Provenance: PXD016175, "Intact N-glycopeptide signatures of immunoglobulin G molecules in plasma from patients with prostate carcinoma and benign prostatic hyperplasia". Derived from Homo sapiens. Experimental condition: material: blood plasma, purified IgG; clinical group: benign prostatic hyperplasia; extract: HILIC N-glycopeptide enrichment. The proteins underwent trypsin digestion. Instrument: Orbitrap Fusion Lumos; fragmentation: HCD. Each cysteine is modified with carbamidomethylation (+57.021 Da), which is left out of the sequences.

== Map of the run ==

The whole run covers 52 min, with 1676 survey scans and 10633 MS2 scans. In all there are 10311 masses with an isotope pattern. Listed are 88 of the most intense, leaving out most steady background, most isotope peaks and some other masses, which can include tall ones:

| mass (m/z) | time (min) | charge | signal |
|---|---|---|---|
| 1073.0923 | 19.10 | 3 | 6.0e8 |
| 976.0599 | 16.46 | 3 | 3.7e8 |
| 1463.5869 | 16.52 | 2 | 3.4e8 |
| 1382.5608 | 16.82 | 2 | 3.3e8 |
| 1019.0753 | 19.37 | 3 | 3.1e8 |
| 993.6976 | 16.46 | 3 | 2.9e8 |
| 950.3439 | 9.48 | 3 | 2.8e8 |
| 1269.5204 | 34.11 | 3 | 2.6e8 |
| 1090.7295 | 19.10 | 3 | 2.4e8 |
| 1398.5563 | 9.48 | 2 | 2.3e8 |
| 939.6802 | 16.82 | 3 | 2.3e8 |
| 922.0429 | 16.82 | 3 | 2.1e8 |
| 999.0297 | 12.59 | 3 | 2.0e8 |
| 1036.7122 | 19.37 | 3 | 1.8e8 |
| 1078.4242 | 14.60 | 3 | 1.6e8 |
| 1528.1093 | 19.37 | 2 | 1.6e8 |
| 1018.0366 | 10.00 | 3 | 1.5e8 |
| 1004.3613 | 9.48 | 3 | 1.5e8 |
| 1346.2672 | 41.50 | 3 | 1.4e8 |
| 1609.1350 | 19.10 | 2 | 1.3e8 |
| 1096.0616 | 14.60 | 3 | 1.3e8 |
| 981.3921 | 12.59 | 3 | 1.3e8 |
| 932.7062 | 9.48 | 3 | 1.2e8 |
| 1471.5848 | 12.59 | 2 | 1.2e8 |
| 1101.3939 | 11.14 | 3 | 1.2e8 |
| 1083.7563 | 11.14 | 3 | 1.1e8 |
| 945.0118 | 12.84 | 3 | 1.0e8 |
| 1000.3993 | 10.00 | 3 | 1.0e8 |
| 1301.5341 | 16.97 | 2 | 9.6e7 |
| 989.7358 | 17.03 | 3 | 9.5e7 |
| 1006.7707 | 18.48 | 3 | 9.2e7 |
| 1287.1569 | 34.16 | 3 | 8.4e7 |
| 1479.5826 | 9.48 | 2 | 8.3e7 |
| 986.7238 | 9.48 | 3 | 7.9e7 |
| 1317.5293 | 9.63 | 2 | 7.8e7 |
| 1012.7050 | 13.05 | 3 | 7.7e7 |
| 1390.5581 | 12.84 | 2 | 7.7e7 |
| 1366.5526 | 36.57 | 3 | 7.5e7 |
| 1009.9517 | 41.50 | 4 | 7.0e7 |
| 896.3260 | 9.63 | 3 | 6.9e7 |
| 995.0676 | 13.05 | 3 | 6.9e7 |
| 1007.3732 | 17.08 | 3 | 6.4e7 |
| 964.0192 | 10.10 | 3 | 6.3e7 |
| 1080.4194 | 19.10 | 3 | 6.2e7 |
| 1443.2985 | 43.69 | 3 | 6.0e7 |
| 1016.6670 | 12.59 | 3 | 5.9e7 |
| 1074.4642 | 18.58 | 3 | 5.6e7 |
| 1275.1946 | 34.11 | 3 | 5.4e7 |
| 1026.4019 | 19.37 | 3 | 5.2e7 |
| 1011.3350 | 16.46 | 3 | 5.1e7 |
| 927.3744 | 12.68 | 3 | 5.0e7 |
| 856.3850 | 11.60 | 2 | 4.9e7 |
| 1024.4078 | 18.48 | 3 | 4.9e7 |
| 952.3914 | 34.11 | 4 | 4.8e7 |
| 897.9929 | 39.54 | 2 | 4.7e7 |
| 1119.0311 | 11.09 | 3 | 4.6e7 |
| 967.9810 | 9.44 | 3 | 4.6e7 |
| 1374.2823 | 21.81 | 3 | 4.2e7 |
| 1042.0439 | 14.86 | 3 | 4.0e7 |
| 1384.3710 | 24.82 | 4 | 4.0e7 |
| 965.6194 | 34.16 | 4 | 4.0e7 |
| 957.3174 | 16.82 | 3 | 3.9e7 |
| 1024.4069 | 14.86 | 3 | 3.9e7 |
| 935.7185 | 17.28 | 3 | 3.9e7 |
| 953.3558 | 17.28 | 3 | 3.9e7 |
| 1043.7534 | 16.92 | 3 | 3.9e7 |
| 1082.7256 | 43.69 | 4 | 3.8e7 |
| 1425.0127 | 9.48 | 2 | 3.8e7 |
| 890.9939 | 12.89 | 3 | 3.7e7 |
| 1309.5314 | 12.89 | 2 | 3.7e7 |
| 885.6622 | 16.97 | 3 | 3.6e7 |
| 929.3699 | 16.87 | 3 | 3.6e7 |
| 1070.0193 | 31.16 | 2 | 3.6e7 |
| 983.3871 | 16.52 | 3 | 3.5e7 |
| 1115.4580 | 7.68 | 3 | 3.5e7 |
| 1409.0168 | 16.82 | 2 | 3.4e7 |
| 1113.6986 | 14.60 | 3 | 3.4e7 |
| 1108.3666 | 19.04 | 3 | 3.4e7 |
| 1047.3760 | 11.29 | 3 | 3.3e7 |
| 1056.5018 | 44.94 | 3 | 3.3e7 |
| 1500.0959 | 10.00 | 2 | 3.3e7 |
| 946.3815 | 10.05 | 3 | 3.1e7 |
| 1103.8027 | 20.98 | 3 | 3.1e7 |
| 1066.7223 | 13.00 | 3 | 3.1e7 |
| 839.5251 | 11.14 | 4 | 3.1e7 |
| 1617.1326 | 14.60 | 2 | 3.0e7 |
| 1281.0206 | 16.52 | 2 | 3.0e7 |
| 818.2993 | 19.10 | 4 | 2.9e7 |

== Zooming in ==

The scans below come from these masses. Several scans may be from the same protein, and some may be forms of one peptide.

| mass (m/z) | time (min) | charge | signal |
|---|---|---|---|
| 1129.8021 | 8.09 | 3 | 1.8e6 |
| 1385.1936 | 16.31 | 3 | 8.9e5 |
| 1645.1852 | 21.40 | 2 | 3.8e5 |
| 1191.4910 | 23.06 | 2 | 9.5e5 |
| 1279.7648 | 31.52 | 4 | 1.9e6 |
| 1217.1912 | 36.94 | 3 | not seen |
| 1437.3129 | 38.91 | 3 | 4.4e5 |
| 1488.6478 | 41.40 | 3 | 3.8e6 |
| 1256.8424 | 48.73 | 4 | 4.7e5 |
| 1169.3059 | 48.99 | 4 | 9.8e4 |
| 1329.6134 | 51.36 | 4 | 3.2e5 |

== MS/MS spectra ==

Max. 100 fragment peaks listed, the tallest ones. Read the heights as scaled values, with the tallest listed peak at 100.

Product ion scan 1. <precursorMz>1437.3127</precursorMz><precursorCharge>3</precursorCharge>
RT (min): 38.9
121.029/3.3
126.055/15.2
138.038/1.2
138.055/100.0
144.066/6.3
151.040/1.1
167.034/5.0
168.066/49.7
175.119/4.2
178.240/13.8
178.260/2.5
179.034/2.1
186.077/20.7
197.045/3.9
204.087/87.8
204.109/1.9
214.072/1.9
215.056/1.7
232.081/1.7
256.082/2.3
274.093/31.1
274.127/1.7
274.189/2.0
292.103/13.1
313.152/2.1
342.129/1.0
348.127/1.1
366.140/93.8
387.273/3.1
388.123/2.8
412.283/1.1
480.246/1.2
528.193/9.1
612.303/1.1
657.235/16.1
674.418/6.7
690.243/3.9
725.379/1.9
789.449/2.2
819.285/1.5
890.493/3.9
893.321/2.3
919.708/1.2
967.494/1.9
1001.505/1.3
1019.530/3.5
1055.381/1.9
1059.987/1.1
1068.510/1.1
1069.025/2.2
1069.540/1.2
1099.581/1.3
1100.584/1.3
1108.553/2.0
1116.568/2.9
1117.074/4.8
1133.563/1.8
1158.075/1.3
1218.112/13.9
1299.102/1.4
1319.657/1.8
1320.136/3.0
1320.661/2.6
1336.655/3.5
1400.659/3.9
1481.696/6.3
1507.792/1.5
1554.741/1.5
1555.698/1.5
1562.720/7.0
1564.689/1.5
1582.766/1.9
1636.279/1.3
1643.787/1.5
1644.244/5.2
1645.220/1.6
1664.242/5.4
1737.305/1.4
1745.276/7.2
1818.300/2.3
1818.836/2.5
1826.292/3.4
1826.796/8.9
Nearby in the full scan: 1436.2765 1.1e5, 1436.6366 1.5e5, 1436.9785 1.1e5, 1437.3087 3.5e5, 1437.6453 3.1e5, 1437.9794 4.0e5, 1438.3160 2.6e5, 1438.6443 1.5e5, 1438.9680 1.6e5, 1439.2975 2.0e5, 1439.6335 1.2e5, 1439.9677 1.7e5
Suggested sequence: LDAPTNLQFVNETDSTVLVR with an N-glycan of about 2077 Da, composition not settled, taking the precursor as the M+1 isotope peak [strong]
Assigned peaks:
mz,ion
175.119,y1
274.189,y2
387.273,y3
674.418,y6
789.449,y7
890.493,y8
1019.530,y9
1133.563,y10
1507.792,y13
612.303,b6
725.379,b7
1099.581,b10
1116.568,y10-17
480.246,b5-18
138.055,ox HexNAc fragment
144.066,ox HexNAc fragment
168.066,ox HexNAc-2H2O
186.077,ox HexNAc-H2O
204.087,ox HexNAc
366.140,ox HexHexNAc
528.193,ox Hex2HexNAc
1218.112,Y1(2+)
1319.657,Y2(2+)
1400.659,Y3(2+)
1481.696,Y4(2+)
1562.720,Y5(2+)
313.152,internal PTN
1100.584,b10 M+1

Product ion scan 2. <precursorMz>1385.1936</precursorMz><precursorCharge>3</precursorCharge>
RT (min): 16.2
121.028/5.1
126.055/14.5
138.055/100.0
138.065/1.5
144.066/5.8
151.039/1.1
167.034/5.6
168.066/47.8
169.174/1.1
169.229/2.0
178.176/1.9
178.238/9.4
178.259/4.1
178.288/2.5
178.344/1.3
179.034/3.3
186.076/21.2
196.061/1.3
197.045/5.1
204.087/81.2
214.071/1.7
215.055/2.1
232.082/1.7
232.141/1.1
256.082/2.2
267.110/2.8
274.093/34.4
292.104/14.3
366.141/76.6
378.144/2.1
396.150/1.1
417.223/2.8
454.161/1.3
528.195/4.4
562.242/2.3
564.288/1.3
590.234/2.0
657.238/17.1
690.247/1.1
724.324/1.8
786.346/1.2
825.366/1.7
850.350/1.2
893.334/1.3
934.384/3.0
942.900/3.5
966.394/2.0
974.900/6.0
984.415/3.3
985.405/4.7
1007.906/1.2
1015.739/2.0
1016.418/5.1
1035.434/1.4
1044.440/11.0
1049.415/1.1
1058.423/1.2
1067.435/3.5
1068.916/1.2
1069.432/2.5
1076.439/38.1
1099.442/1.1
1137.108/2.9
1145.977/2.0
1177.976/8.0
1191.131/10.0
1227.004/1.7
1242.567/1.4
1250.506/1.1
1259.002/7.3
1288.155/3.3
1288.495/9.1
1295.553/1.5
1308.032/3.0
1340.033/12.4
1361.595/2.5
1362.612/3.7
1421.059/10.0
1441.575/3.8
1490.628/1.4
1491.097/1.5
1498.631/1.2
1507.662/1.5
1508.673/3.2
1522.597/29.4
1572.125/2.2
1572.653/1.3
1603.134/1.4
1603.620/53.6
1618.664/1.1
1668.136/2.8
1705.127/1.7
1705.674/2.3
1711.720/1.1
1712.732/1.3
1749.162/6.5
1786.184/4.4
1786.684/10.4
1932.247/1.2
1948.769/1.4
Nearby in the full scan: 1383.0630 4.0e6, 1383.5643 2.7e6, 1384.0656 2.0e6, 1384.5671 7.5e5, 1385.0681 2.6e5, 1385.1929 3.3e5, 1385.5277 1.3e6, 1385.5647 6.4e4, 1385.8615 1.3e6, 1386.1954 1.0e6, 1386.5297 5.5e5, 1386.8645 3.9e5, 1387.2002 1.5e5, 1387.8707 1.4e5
Suggested sequence: HEEGHM[Oxidation]LN[Glycan:HexNAc4Hex5NeuAc2]CTCFGQGR [strong]
Assigned peaks:
mz,ion
232.141,y2
417.223,y4
564.288,y5
724.324,y6
825.366,y7
985.405,y8
1099.442,y9
267.110,b2
396.150,b3
590.234,b5
850.350,b7
378.144,b3-18
562.242,a5
138.055,ox HexNAc fragment
144.066,ox HexNAc fragment
168.066,ox HexNAc-2H2O
186.076,ox HexNAc-H2O
204.087,ox HexNAc
274.093,ox NeuAc-H2O
292.104,ox NeuAc
366.141,ox HexHexNAc
528.195,ox Hex2HexNAc
657.238,ox HexHexNAcNeuAc
974.900,Y0(2+)
1076.439,Y1(2+)
1177.976,Y2(2+)
1259.002,Y3(2+)
1340.033,Y4(2+)
1421.059,Y5(2+)
1948.769,Y0

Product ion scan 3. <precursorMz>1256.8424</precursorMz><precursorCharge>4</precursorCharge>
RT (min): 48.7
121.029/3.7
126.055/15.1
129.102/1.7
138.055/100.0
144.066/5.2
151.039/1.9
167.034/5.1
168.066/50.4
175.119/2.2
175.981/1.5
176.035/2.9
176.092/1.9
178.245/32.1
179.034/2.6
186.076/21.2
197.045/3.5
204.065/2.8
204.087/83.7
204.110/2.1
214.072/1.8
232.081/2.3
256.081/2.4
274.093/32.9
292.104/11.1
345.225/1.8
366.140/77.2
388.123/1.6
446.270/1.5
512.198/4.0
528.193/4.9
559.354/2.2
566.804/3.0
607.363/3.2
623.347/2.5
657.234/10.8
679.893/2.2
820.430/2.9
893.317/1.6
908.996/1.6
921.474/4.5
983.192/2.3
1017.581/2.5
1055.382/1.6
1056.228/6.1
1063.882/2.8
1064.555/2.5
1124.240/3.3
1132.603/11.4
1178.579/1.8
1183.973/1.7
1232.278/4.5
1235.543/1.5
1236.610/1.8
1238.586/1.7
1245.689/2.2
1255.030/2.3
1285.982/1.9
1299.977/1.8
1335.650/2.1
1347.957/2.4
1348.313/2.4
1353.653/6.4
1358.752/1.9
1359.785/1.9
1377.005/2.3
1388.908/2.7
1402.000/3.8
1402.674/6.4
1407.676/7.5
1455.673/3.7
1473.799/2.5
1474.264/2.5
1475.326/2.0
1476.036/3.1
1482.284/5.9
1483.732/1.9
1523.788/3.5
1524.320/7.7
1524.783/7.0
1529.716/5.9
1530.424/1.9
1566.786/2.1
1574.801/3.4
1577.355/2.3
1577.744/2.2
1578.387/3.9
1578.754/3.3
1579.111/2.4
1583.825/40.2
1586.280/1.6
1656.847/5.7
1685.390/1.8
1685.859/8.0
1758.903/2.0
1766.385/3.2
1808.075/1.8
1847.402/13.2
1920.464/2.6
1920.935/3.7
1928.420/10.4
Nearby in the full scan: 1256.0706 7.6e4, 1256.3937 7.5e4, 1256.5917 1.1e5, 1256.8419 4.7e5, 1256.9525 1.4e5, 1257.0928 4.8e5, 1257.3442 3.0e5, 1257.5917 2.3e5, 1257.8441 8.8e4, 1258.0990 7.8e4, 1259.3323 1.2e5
Suggested sequence: LSLHRPALEDLLLGSEAN[Glycan:HexNAc4Hex5Fuc1NeuAc1]LTCTLTGLR as its M+1 isotope [strong]
Assigned peaks:
mz,ion
175.119,y1
345.225,y3
446.270,y4
559.354,y5
820.430,y7
921.474,y8
607.363,b5
1017.581,b9
1132.603,b10
566.804,b10(2+)
1245.689,b11
623.347,b11(2+)
679.893,b12(2+)
138.055,ox HexNAc fragment
144.066,ox HexNAc fragment
168.066,ox HexNAc-2H2O
186.076,ox HexNAc-H2O
204.087,ox HexNAc
274.093,ox NeuAc-H2O
292.104,ox NeuAc
366.140,ox HexHexNAc
512.198,ox HexHexNAcFuc
528.193,ox Hex2HexNAc
657.234,ox HexHexNAcNeuAc
1056.228,Y1(3+)
1285.982,Y5(3+)
1482.284,Y0(2+)
1583.825,Y1(2+)
1656.847,Y1+Fuc(2+)
1685.390,Y2(2+)
1766.385,Y3(2+)
1847.402,Y4(2+)

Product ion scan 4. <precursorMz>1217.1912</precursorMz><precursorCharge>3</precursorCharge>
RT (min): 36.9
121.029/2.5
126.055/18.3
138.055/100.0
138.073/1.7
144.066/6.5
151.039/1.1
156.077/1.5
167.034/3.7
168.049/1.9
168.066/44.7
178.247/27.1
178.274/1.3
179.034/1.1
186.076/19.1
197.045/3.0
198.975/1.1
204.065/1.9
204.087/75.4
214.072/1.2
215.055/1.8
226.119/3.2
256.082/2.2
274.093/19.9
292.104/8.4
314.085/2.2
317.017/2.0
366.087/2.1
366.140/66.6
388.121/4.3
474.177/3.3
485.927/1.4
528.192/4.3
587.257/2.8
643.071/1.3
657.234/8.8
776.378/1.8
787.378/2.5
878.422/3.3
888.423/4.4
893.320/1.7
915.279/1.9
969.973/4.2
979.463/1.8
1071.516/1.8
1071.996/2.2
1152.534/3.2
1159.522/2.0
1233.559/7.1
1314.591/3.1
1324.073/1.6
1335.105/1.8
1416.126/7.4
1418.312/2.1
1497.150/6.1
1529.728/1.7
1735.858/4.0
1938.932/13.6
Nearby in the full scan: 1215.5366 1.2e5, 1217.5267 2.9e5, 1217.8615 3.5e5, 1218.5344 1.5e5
Suggested sequence: ALPQPQN[Glycan:HexNAc4Hex5NeuAc1]VTSLLGCTH [strong]
Assigned peaks:
mz,ion
156.077,y1
474.177,y4
587.257,y5
787.378,y7
888.423,y8
776.378,y14(2+)
138.055,ox HexNAc fragment
144.066,ox HexNAc fragment
168.066,ox HexNAc-2H2O
186.076,ox HexNAc-H2O
204.087,ox HexNAc
274.093,ox NeuAc-H2O
292.104,ox NeuAc
366.140,ox HexHexNAc
528.192,ox Hex2HexNAc
657.234,ox HexHexNAcNeuAc
969.973,Y1(2+)
1071.516,Y2(2+)
1152.534,Y3(2+)
1233.559,Y4(2+)
1314.591,Y5(2+)
1735.858,Y0
1938.932,Y1
226.119,internal PQ

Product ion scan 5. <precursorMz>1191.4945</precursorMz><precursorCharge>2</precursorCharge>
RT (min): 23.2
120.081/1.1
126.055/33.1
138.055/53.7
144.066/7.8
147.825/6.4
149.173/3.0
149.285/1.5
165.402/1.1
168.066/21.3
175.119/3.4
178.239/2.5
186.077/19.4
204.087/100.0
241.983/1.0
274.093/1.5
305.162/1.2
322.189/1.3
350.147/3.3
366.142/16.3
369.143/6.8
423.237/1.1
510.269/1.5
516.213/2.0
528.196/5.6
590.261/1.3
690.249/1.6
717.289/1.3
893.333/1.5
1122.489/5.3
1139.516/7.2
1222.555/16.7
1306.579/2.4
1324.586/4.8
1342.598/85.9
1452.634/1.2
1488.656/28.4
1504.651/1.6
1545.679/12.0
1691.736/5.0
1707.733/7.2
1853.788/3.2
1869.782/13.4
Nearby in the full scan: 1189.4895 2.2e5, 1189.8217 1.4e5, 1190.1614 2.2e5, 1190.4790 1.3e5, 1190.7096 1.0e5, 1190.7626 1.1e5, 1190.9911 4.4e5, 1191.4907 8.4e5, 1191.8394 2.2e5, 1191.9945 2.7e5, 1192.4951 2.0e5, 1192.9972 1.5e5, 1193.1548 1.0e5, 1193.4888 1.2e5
Suggested sequence: no confident match

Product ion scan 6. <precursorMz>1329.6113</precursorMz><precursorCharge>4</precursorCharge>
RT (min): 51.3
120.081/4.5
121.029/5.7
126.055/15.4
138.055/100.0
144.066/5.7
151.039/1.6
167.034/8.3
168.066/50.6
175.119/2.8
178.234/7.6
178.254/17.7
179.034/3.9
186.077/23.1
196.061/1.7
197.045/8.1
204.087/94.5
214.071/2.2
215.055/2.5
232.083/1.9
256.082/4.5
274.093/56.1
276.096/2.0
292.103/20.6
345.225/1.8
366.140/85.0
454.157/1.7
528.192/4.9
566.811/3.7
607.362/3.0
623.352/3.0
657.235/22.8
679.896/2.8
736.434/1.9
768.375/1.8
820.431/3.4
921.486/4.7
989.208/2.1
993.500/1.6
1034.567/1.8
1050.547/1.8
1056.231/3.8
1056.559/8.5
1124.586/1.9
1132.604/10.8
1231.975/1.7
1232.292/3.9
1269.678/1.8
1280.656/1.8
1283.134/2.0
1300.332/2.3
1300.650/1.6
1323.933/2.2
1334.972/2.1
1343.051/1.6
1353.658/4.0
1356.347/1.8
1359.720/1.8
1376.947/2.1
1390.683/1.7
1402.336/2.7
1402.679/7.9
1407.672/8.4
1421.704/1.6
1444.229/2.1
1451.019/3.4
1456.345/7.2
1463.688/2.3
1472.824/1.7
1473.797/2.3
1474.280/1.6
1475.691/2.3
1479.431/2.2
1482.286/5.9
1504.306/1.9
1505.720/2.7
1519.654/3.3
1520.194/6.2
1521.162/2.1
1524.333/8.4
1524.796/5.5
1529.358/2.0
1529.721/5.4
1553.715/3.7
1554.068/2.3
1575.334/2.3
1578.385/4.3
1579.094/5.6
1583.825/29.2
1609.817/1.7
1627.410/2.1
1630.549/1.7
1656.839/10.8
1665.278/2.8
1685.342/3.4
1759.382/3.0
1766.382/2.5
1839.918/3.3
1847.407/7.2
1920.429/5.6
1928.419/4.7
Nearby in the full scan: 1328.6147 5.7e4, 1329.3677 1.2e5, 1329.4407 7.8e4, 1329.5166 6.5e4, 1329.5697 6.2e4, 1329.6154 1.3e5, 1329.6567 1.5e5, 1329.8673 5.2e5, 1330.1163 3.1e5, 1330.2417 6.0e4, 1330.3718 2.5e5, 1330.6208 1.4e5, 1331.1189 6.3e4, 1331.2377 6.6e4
Suggested sequence: LSLHRPALEDLLLGSEANLTCTLTGLR carrying about 2352 Da of N-glycan of unsettled composition [strong]
Assigned peaks:
mz,ion
175.119,y1
345.225,y3
820.431,y7
921.486,y8
1034.567,y9
607.362,b5
1132.604,b10
566.811,b10(2+)
623.352,b11(2+)
679.896,b12(2+)
736.434,b13(2+)
138.055,ox HexNAc fragment
144.066,ox HexNAc fragment
168.066,ox HexNAc-2H2O
186.077,ox HexNAc-H2O
204.087,ox HexNAc
274.093,ox NeuAc-H2O
292.103,ox NeuAc
366.140,ox HexHexNAc
528.192,ox Hex2HexNAc
657.235,ox HexHexNAcNeuAc
1056.231,Y1(3+)
1231.975,Y4(3+)
1482.286,Y0(2+)
1583.825,Y1(2+)
1766.382,Y3(2+)
1056.559,Y1(3+) M+1

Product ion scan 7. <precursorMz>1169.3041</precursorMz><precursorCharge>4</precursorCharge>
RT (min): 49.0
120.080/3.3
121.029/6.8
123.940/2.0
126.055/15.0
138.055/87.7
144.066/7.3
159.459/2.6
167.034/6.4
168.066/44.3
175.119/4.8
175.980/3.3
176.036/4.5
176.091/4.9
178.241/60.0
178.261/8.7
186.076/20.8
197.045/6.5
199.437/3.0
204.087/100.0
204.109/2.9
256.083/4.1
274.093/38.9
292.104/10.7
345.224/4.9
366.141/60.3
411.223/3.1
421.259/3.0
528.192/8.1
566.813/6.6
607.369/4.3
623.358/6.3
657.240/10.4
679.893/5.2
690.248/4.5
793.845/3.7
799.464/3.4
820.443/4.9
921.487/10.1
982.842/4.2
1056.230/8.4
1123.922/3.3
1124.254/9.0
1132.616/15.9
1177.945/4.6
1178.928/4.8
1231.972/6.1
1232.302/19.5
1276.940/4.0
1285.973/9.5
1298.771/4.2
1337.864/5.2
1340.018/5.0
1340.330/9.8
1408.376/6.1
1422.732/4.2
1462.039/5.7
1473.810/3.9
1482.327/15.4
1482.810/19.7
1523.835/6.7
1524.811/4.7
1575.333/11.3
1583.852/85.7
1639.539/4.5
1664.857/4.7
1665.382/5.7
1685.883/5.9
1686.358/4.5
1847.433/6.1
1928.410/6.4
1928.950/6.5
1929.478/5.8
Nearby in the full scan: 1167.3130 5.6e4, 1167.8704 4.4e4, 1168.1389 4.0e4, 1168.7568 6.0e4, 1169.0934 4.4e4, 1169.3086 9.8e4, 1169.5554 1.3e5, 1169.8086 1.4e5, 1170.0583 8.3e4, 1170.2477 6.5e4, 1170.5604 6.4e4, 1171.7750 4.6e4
Suggested sequence: LSLHRPALEDLLLGSEAN[Glycan:HexNAc3Hex5NeuAc1]LTCTLTGLR [strong]
Assigned peaks:
mz,ion
175.119,y1
345.224,y3
820.443,y7
921.487,y8
607.369,b5
1132.616,b10
566.813,b10(2+)
623.358,b11(2+)
679.893,b12(2+)
799.464,b15-18(2+)
138.055,ox HexNAc fragment
144.066,ox HexNAc fragment
168.066,ox HexNAc-2H2O
186.076,ox HexNAc-H2O
204.087,ox HexNAc
274.093,ox NeuAc-H2O
292.104,ox NeuAc
366.141,ox HexHexNAc
528.192,ox Hex2HexNAc
657.240,ox HexHexNAcNeuAc
1056.230,Y1(3+)
1123.922,Y2(3+)
1177.945,Y3(3+)
1231.972,Y4(3+)
1285.973,Y5(3+)
1482.327,Y0(2+)
1583.852,Y1(2+)
1847.433,Y4(2+)
411.223,internal PALE
1124.254,Y2(3+) M+1
1232.302,Y4(3+) M+1

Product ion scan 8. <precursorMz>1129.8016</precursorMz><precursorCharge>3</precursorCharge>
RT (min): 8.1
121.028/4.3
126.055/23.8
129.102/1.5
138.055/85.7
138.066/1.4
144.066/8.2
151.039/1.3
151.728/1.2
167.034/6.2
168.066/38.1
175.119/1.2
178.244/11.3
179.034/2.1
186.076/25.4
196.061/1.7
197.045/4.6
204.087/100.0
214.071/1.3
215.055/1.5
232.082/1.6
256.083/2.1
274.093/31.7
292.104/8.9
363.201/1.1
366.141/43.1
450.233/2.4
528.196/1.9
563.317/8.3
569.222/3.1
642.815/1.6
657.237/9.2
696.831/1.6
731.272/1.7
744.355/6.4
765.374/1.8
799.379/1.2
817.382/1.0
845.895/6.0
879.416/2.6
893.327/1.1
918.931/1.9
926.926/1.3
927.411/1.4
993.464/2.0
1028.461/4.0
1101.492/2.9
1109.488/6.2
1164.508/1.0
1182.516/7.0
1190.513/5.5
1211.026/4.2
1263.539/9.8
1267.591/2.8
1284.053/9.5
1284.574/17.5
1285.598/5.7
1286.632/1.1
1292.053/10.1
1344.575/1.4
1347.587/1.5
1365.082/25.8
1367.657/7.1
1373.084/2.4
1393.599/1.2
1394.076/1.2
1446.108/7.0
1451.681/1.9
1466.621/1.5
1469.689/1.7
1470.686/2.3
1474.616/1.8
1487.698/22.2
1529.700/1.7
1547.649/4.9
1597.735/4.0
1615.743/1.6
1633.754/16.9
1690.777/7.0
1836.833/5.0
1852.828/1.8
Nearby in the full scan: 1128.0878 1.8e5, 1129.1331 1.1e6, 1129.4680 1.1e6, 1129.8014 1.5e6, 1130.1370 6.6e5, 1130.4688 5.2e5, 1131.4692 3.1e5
Suggested sequence: YKN[Glycan:HexNAc5Hex4Fuc1NeuAc1]NSDISSTR as its M+2 isotope [strong]
Assigned peaks:
mz,ion
175.119,y1
363.201,y3
450.233,y4
563.317,y5
765.374,y7
879.416,y8
993.464,y9
817.382,b7-18
138.055,ox HexNAc fragment
144.066,ox HexNAc fragment
168.066,ox HexNAc-2H2O
186.076,ox HexNAc-H2O
204.087,ox HexNAc
274.093,ox NeuAc-H2O
292.104,ox NeuAc
366.141,ox HexHexNAc
528.196,ox Hex2HexNAc
642.815,Y0(2+)
657.237,ox HexHexNAcNeuAc
744.355,Y1(2+)
845.895,Y2(2+)
918.931,Y2+Fuc(2+)
926.926,Y3(2+)
1487.698,Y1
1633.754,Y1+Fuc
1690.777,Y2
1836.833,Y2+Fuc
1852.828,Y3

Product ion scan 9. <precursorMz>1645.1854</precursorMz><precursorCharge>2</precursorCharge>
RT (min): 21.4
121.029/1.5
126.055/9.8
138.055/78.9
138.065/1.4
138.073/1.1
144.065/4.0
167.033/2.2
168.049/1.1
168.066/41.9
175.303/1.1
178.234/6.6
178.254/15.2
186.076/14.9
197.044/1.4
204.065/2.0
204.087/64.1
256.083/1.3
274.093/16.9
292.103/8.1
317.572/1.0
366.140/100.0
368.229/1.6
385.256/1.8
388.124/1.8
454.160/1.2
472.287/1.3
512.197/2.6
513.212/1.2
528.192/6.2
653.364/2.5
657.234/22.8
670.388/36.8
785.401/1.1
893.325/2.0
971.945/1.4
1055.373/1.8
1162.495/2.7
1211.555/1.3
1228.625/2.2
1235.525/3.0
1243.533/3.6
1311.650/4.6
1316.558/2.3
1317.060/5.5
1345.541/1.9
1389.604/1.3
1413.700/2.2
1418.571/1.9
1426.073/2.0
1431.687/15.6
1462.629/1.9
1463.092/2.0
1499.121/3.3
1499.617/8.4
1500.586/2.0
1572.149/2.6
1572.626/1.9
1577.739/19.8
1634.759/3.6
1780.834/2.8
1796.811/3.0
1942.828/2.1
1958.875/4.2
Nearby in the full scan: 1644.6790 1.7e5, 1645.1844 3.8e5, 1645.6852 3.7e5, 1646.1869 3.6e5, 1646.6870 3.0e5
Suggested sequence: EN[Glycan:HexNAc4Hex5Fuc1NeuAc1]ISDPTSPLR as its M+1 isotope [strong]
Assigned peaks:
mz,ion
385.256,y3
472.287,y4
670.388,y6
785.401,y7
368.229,y3-17
653.364,y6-17
138.055,ox HexNAc fragment
144.065,ox HexNAc fragment
168.066,ox HexNAc-2H2O
186.076,ox HexNAc-H2O
204.087,ox HexNAc
274.093,ox NeuAc-H2O
292.103,ox NeuAc
366.140,ox HexHexNAc
512.197,ox HexHexNAcFuc
528.192,ox Hex2HexNAc
657.234,ox HexHexNAcNeuAc
1228.625,Y0
1431.687,Y1
1577.739,Y1+Fuc
1634.759,Y2
1780.834,Y2+Fuc
1796.811,Y3
1958.875,Y4

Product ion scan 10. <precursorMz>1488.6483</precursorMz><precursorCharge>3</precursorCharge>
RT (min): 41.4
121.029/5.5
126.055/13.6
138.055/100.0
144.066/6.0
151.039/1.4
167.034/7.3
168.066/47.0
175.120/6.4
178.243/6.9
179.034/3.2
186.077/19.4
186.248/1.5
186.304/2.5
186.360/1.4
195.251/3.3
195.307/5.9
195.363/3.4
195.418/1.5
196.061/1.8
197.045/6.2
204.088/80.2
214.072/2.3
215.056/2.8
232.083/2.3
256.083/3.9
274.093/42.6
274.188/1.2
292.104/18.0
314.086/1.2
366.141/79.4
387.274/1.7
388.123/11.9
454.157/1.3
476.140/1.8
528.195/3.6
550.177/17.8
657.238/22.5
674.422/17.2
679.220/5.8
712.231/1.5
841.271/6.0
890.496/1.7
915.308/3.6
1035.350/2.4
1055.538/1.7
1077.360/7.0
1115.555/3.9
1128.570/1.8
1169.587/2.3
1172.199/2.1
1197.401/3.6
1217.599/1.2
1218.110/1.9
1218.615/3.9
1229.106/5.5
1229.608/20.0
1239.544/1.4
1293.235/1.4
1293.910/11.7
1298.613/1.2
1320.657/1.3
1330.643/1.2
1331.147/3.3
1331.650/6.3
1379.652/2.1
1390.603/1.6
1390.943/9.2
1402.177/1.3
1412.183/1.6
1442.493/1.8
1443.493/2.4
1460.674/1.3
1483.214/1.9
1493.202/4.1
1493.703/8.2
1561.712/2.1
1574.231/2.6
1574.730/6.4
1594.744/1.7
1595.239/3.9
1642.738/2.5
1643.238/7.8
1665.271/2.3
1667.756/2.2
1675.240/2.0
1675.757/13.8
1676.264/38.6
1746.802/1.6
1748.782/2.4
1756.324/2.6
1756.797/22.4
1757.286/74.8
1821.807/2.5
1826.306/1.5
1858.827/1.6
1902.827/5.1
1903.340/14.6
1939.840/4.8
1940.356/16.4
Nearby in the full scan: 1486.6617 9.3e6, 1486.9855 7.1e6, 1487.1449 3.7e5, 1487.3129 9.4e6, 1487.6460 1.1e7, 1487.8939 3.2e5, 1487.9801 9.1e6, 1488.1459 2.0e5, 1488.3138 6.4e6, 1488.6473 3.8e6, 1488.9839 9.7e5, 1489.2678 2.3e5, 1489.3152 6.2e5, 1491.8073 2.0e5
Suggested sequence: unknown

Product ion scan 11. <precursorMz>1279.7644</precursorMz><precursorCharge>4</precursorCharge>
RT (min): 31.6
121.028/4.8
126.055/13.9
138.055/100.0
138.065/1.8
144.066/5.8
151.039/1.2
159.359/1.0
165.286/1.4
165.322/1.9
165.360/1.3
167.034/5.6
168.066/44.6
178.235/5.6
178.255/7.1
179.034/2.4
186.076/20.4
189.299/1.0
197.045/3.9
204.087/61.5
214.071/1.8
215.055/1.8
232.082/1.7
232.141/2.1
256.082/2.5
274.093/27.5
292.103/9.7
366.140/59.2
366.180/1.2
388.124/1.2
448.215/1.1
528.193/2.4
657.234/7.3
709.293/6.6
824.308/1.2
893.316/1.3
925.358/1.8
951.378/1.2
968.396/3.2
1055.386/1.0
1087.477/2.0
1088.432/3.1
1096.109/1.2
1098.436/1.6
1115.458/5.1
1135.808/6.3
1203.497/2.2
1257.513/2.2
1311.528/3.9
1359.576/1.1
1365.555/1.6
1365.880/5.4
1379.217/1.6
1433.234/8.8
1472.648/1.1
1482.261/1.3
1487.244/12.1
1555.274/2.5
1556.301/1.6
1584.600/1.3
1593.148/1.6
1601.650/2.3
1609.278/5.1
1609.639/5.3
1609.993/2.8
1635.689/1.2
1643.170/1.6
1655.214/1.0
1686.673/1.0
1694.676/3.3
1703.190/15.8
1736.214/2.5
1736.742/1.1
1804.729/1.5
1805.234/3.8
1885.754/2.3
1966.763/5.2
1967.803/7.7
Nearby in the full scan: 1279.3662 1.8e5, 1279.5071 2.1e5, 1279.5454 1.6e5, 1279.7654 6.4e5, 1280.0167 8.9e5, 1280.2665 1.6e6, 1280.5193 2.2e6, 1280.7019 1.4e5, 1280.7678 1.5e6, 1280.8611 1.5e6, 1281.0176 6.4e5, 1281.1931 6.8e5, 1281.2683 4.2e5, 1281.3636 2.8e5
Suggested sequence: GGNSNGALCHFPFLYNNHN[Glycan:HexNAc4Hex5NeuAc1]YTDCTSEGR [strong]
Assigned peaks:
mz,ion
232.141,y2
448.215,y4
709.293,y6
824.308,y7
925.358,y8
1088.432,y9
968.396,b10
1115.458,b11
1359.576,b13
1472.648,b14
1257.513,y20-18(2+)
951.378,b10-17
1098.436,b11-17
138.055,ox HexNAc fragment
144.066,ox HexNAc fragment
168.066,ox HexNAc-2H2O
186.076,ox HexNAc-H2O
204.087,ox HexNAc
274.093,ox NeuAc-H2O
292.103,ox NeuAc
366.140,ox HexHexNAc
528.193,ox Hex2HexNAc
657.234,ox HexHexNAcNeuAc
1135.808,Y1(3+)
1203.497,Y2(3+)
1311.528,Y4(3+)
1365.555,Y5(3+)
1601.650,Y0(2+)
1703.190,Y1(2+)
1804.729,Y2(2+)
1885.754,Y3(2+)
1365.880,Y5(3+) M+1
1805.234,Y2(2+) M+1

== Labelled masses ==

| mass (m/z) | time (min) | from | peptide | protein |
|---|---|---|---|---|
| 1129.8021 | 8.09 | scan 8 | YKN[Glycan:HexNAc5Hex4Fuc1NeuAc1]NSDISSTR as its M+2 isotope | IGHM |
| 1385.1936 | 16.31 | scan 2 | HEEGHM[Oxidation]LN[Glycan:HexNAc4Hex5NeuAc2]CTCFGQGR | FN1 |
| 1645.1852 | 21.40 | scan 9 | EN[Glycan:HexNAc4Hex5Fuc1NeuAc1]ISDPTSPLR as its M+1 isotope | JCHAIN |
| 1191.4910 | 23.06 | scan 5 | not assigned | - |
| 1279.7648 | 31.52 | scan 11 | GGNSNGALCHFPFLYNNHN[Glycan:HexNAc4Hex5NeuAc1]YTDCTSEGR | FN1 |
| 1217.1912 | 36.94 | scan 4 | ALPQPQN[Glycan:HexNAc4Hex5NeuAc1]VTSLLGCTH | HPX |
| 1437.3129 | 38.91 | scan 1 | LDAPTNLQFVNETDSTVLVR with an N-glycan of about 2077 Da, composition not settled, taking the precursor as the M+1 isotope peak | FN1 |
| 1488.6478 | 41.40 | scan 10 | not assigned | - |
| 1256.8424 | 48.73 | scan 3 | LSLHRPALEDLLLGSEAN[Glycan:HexNAc4Hex5Fuc1NeuAc1]LTCTLTGLR as its M+1 isotope | Immunoglobulin alpha-2 heavy chain (P0DOX2) (or a close relative) |
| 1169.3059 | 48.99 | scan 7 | LSLHRPALEDLLLGSEAN[Glycan:HexNAc3Hex5NeuAc1]LTCTLTGLR | Immunoglobulin alpha-2 heavy chain (P0DOX2) (or a close relative) |
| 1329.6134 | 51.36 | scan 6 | LSLHRPALEDLLLGSEANLTCTLTGLR carrying about 2352 Da of N-glycan of unsettled composition | Immunoglobulin alpha-2 heavy chain (P0DOX2) (or a close relative) |

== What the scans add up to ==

- Scans 1, 2 and 11: 3 peptides of Fibronectin (FN1, P02751). These scans cover residues 412-439, 535-550 and 997-1016 of its 2477 residues.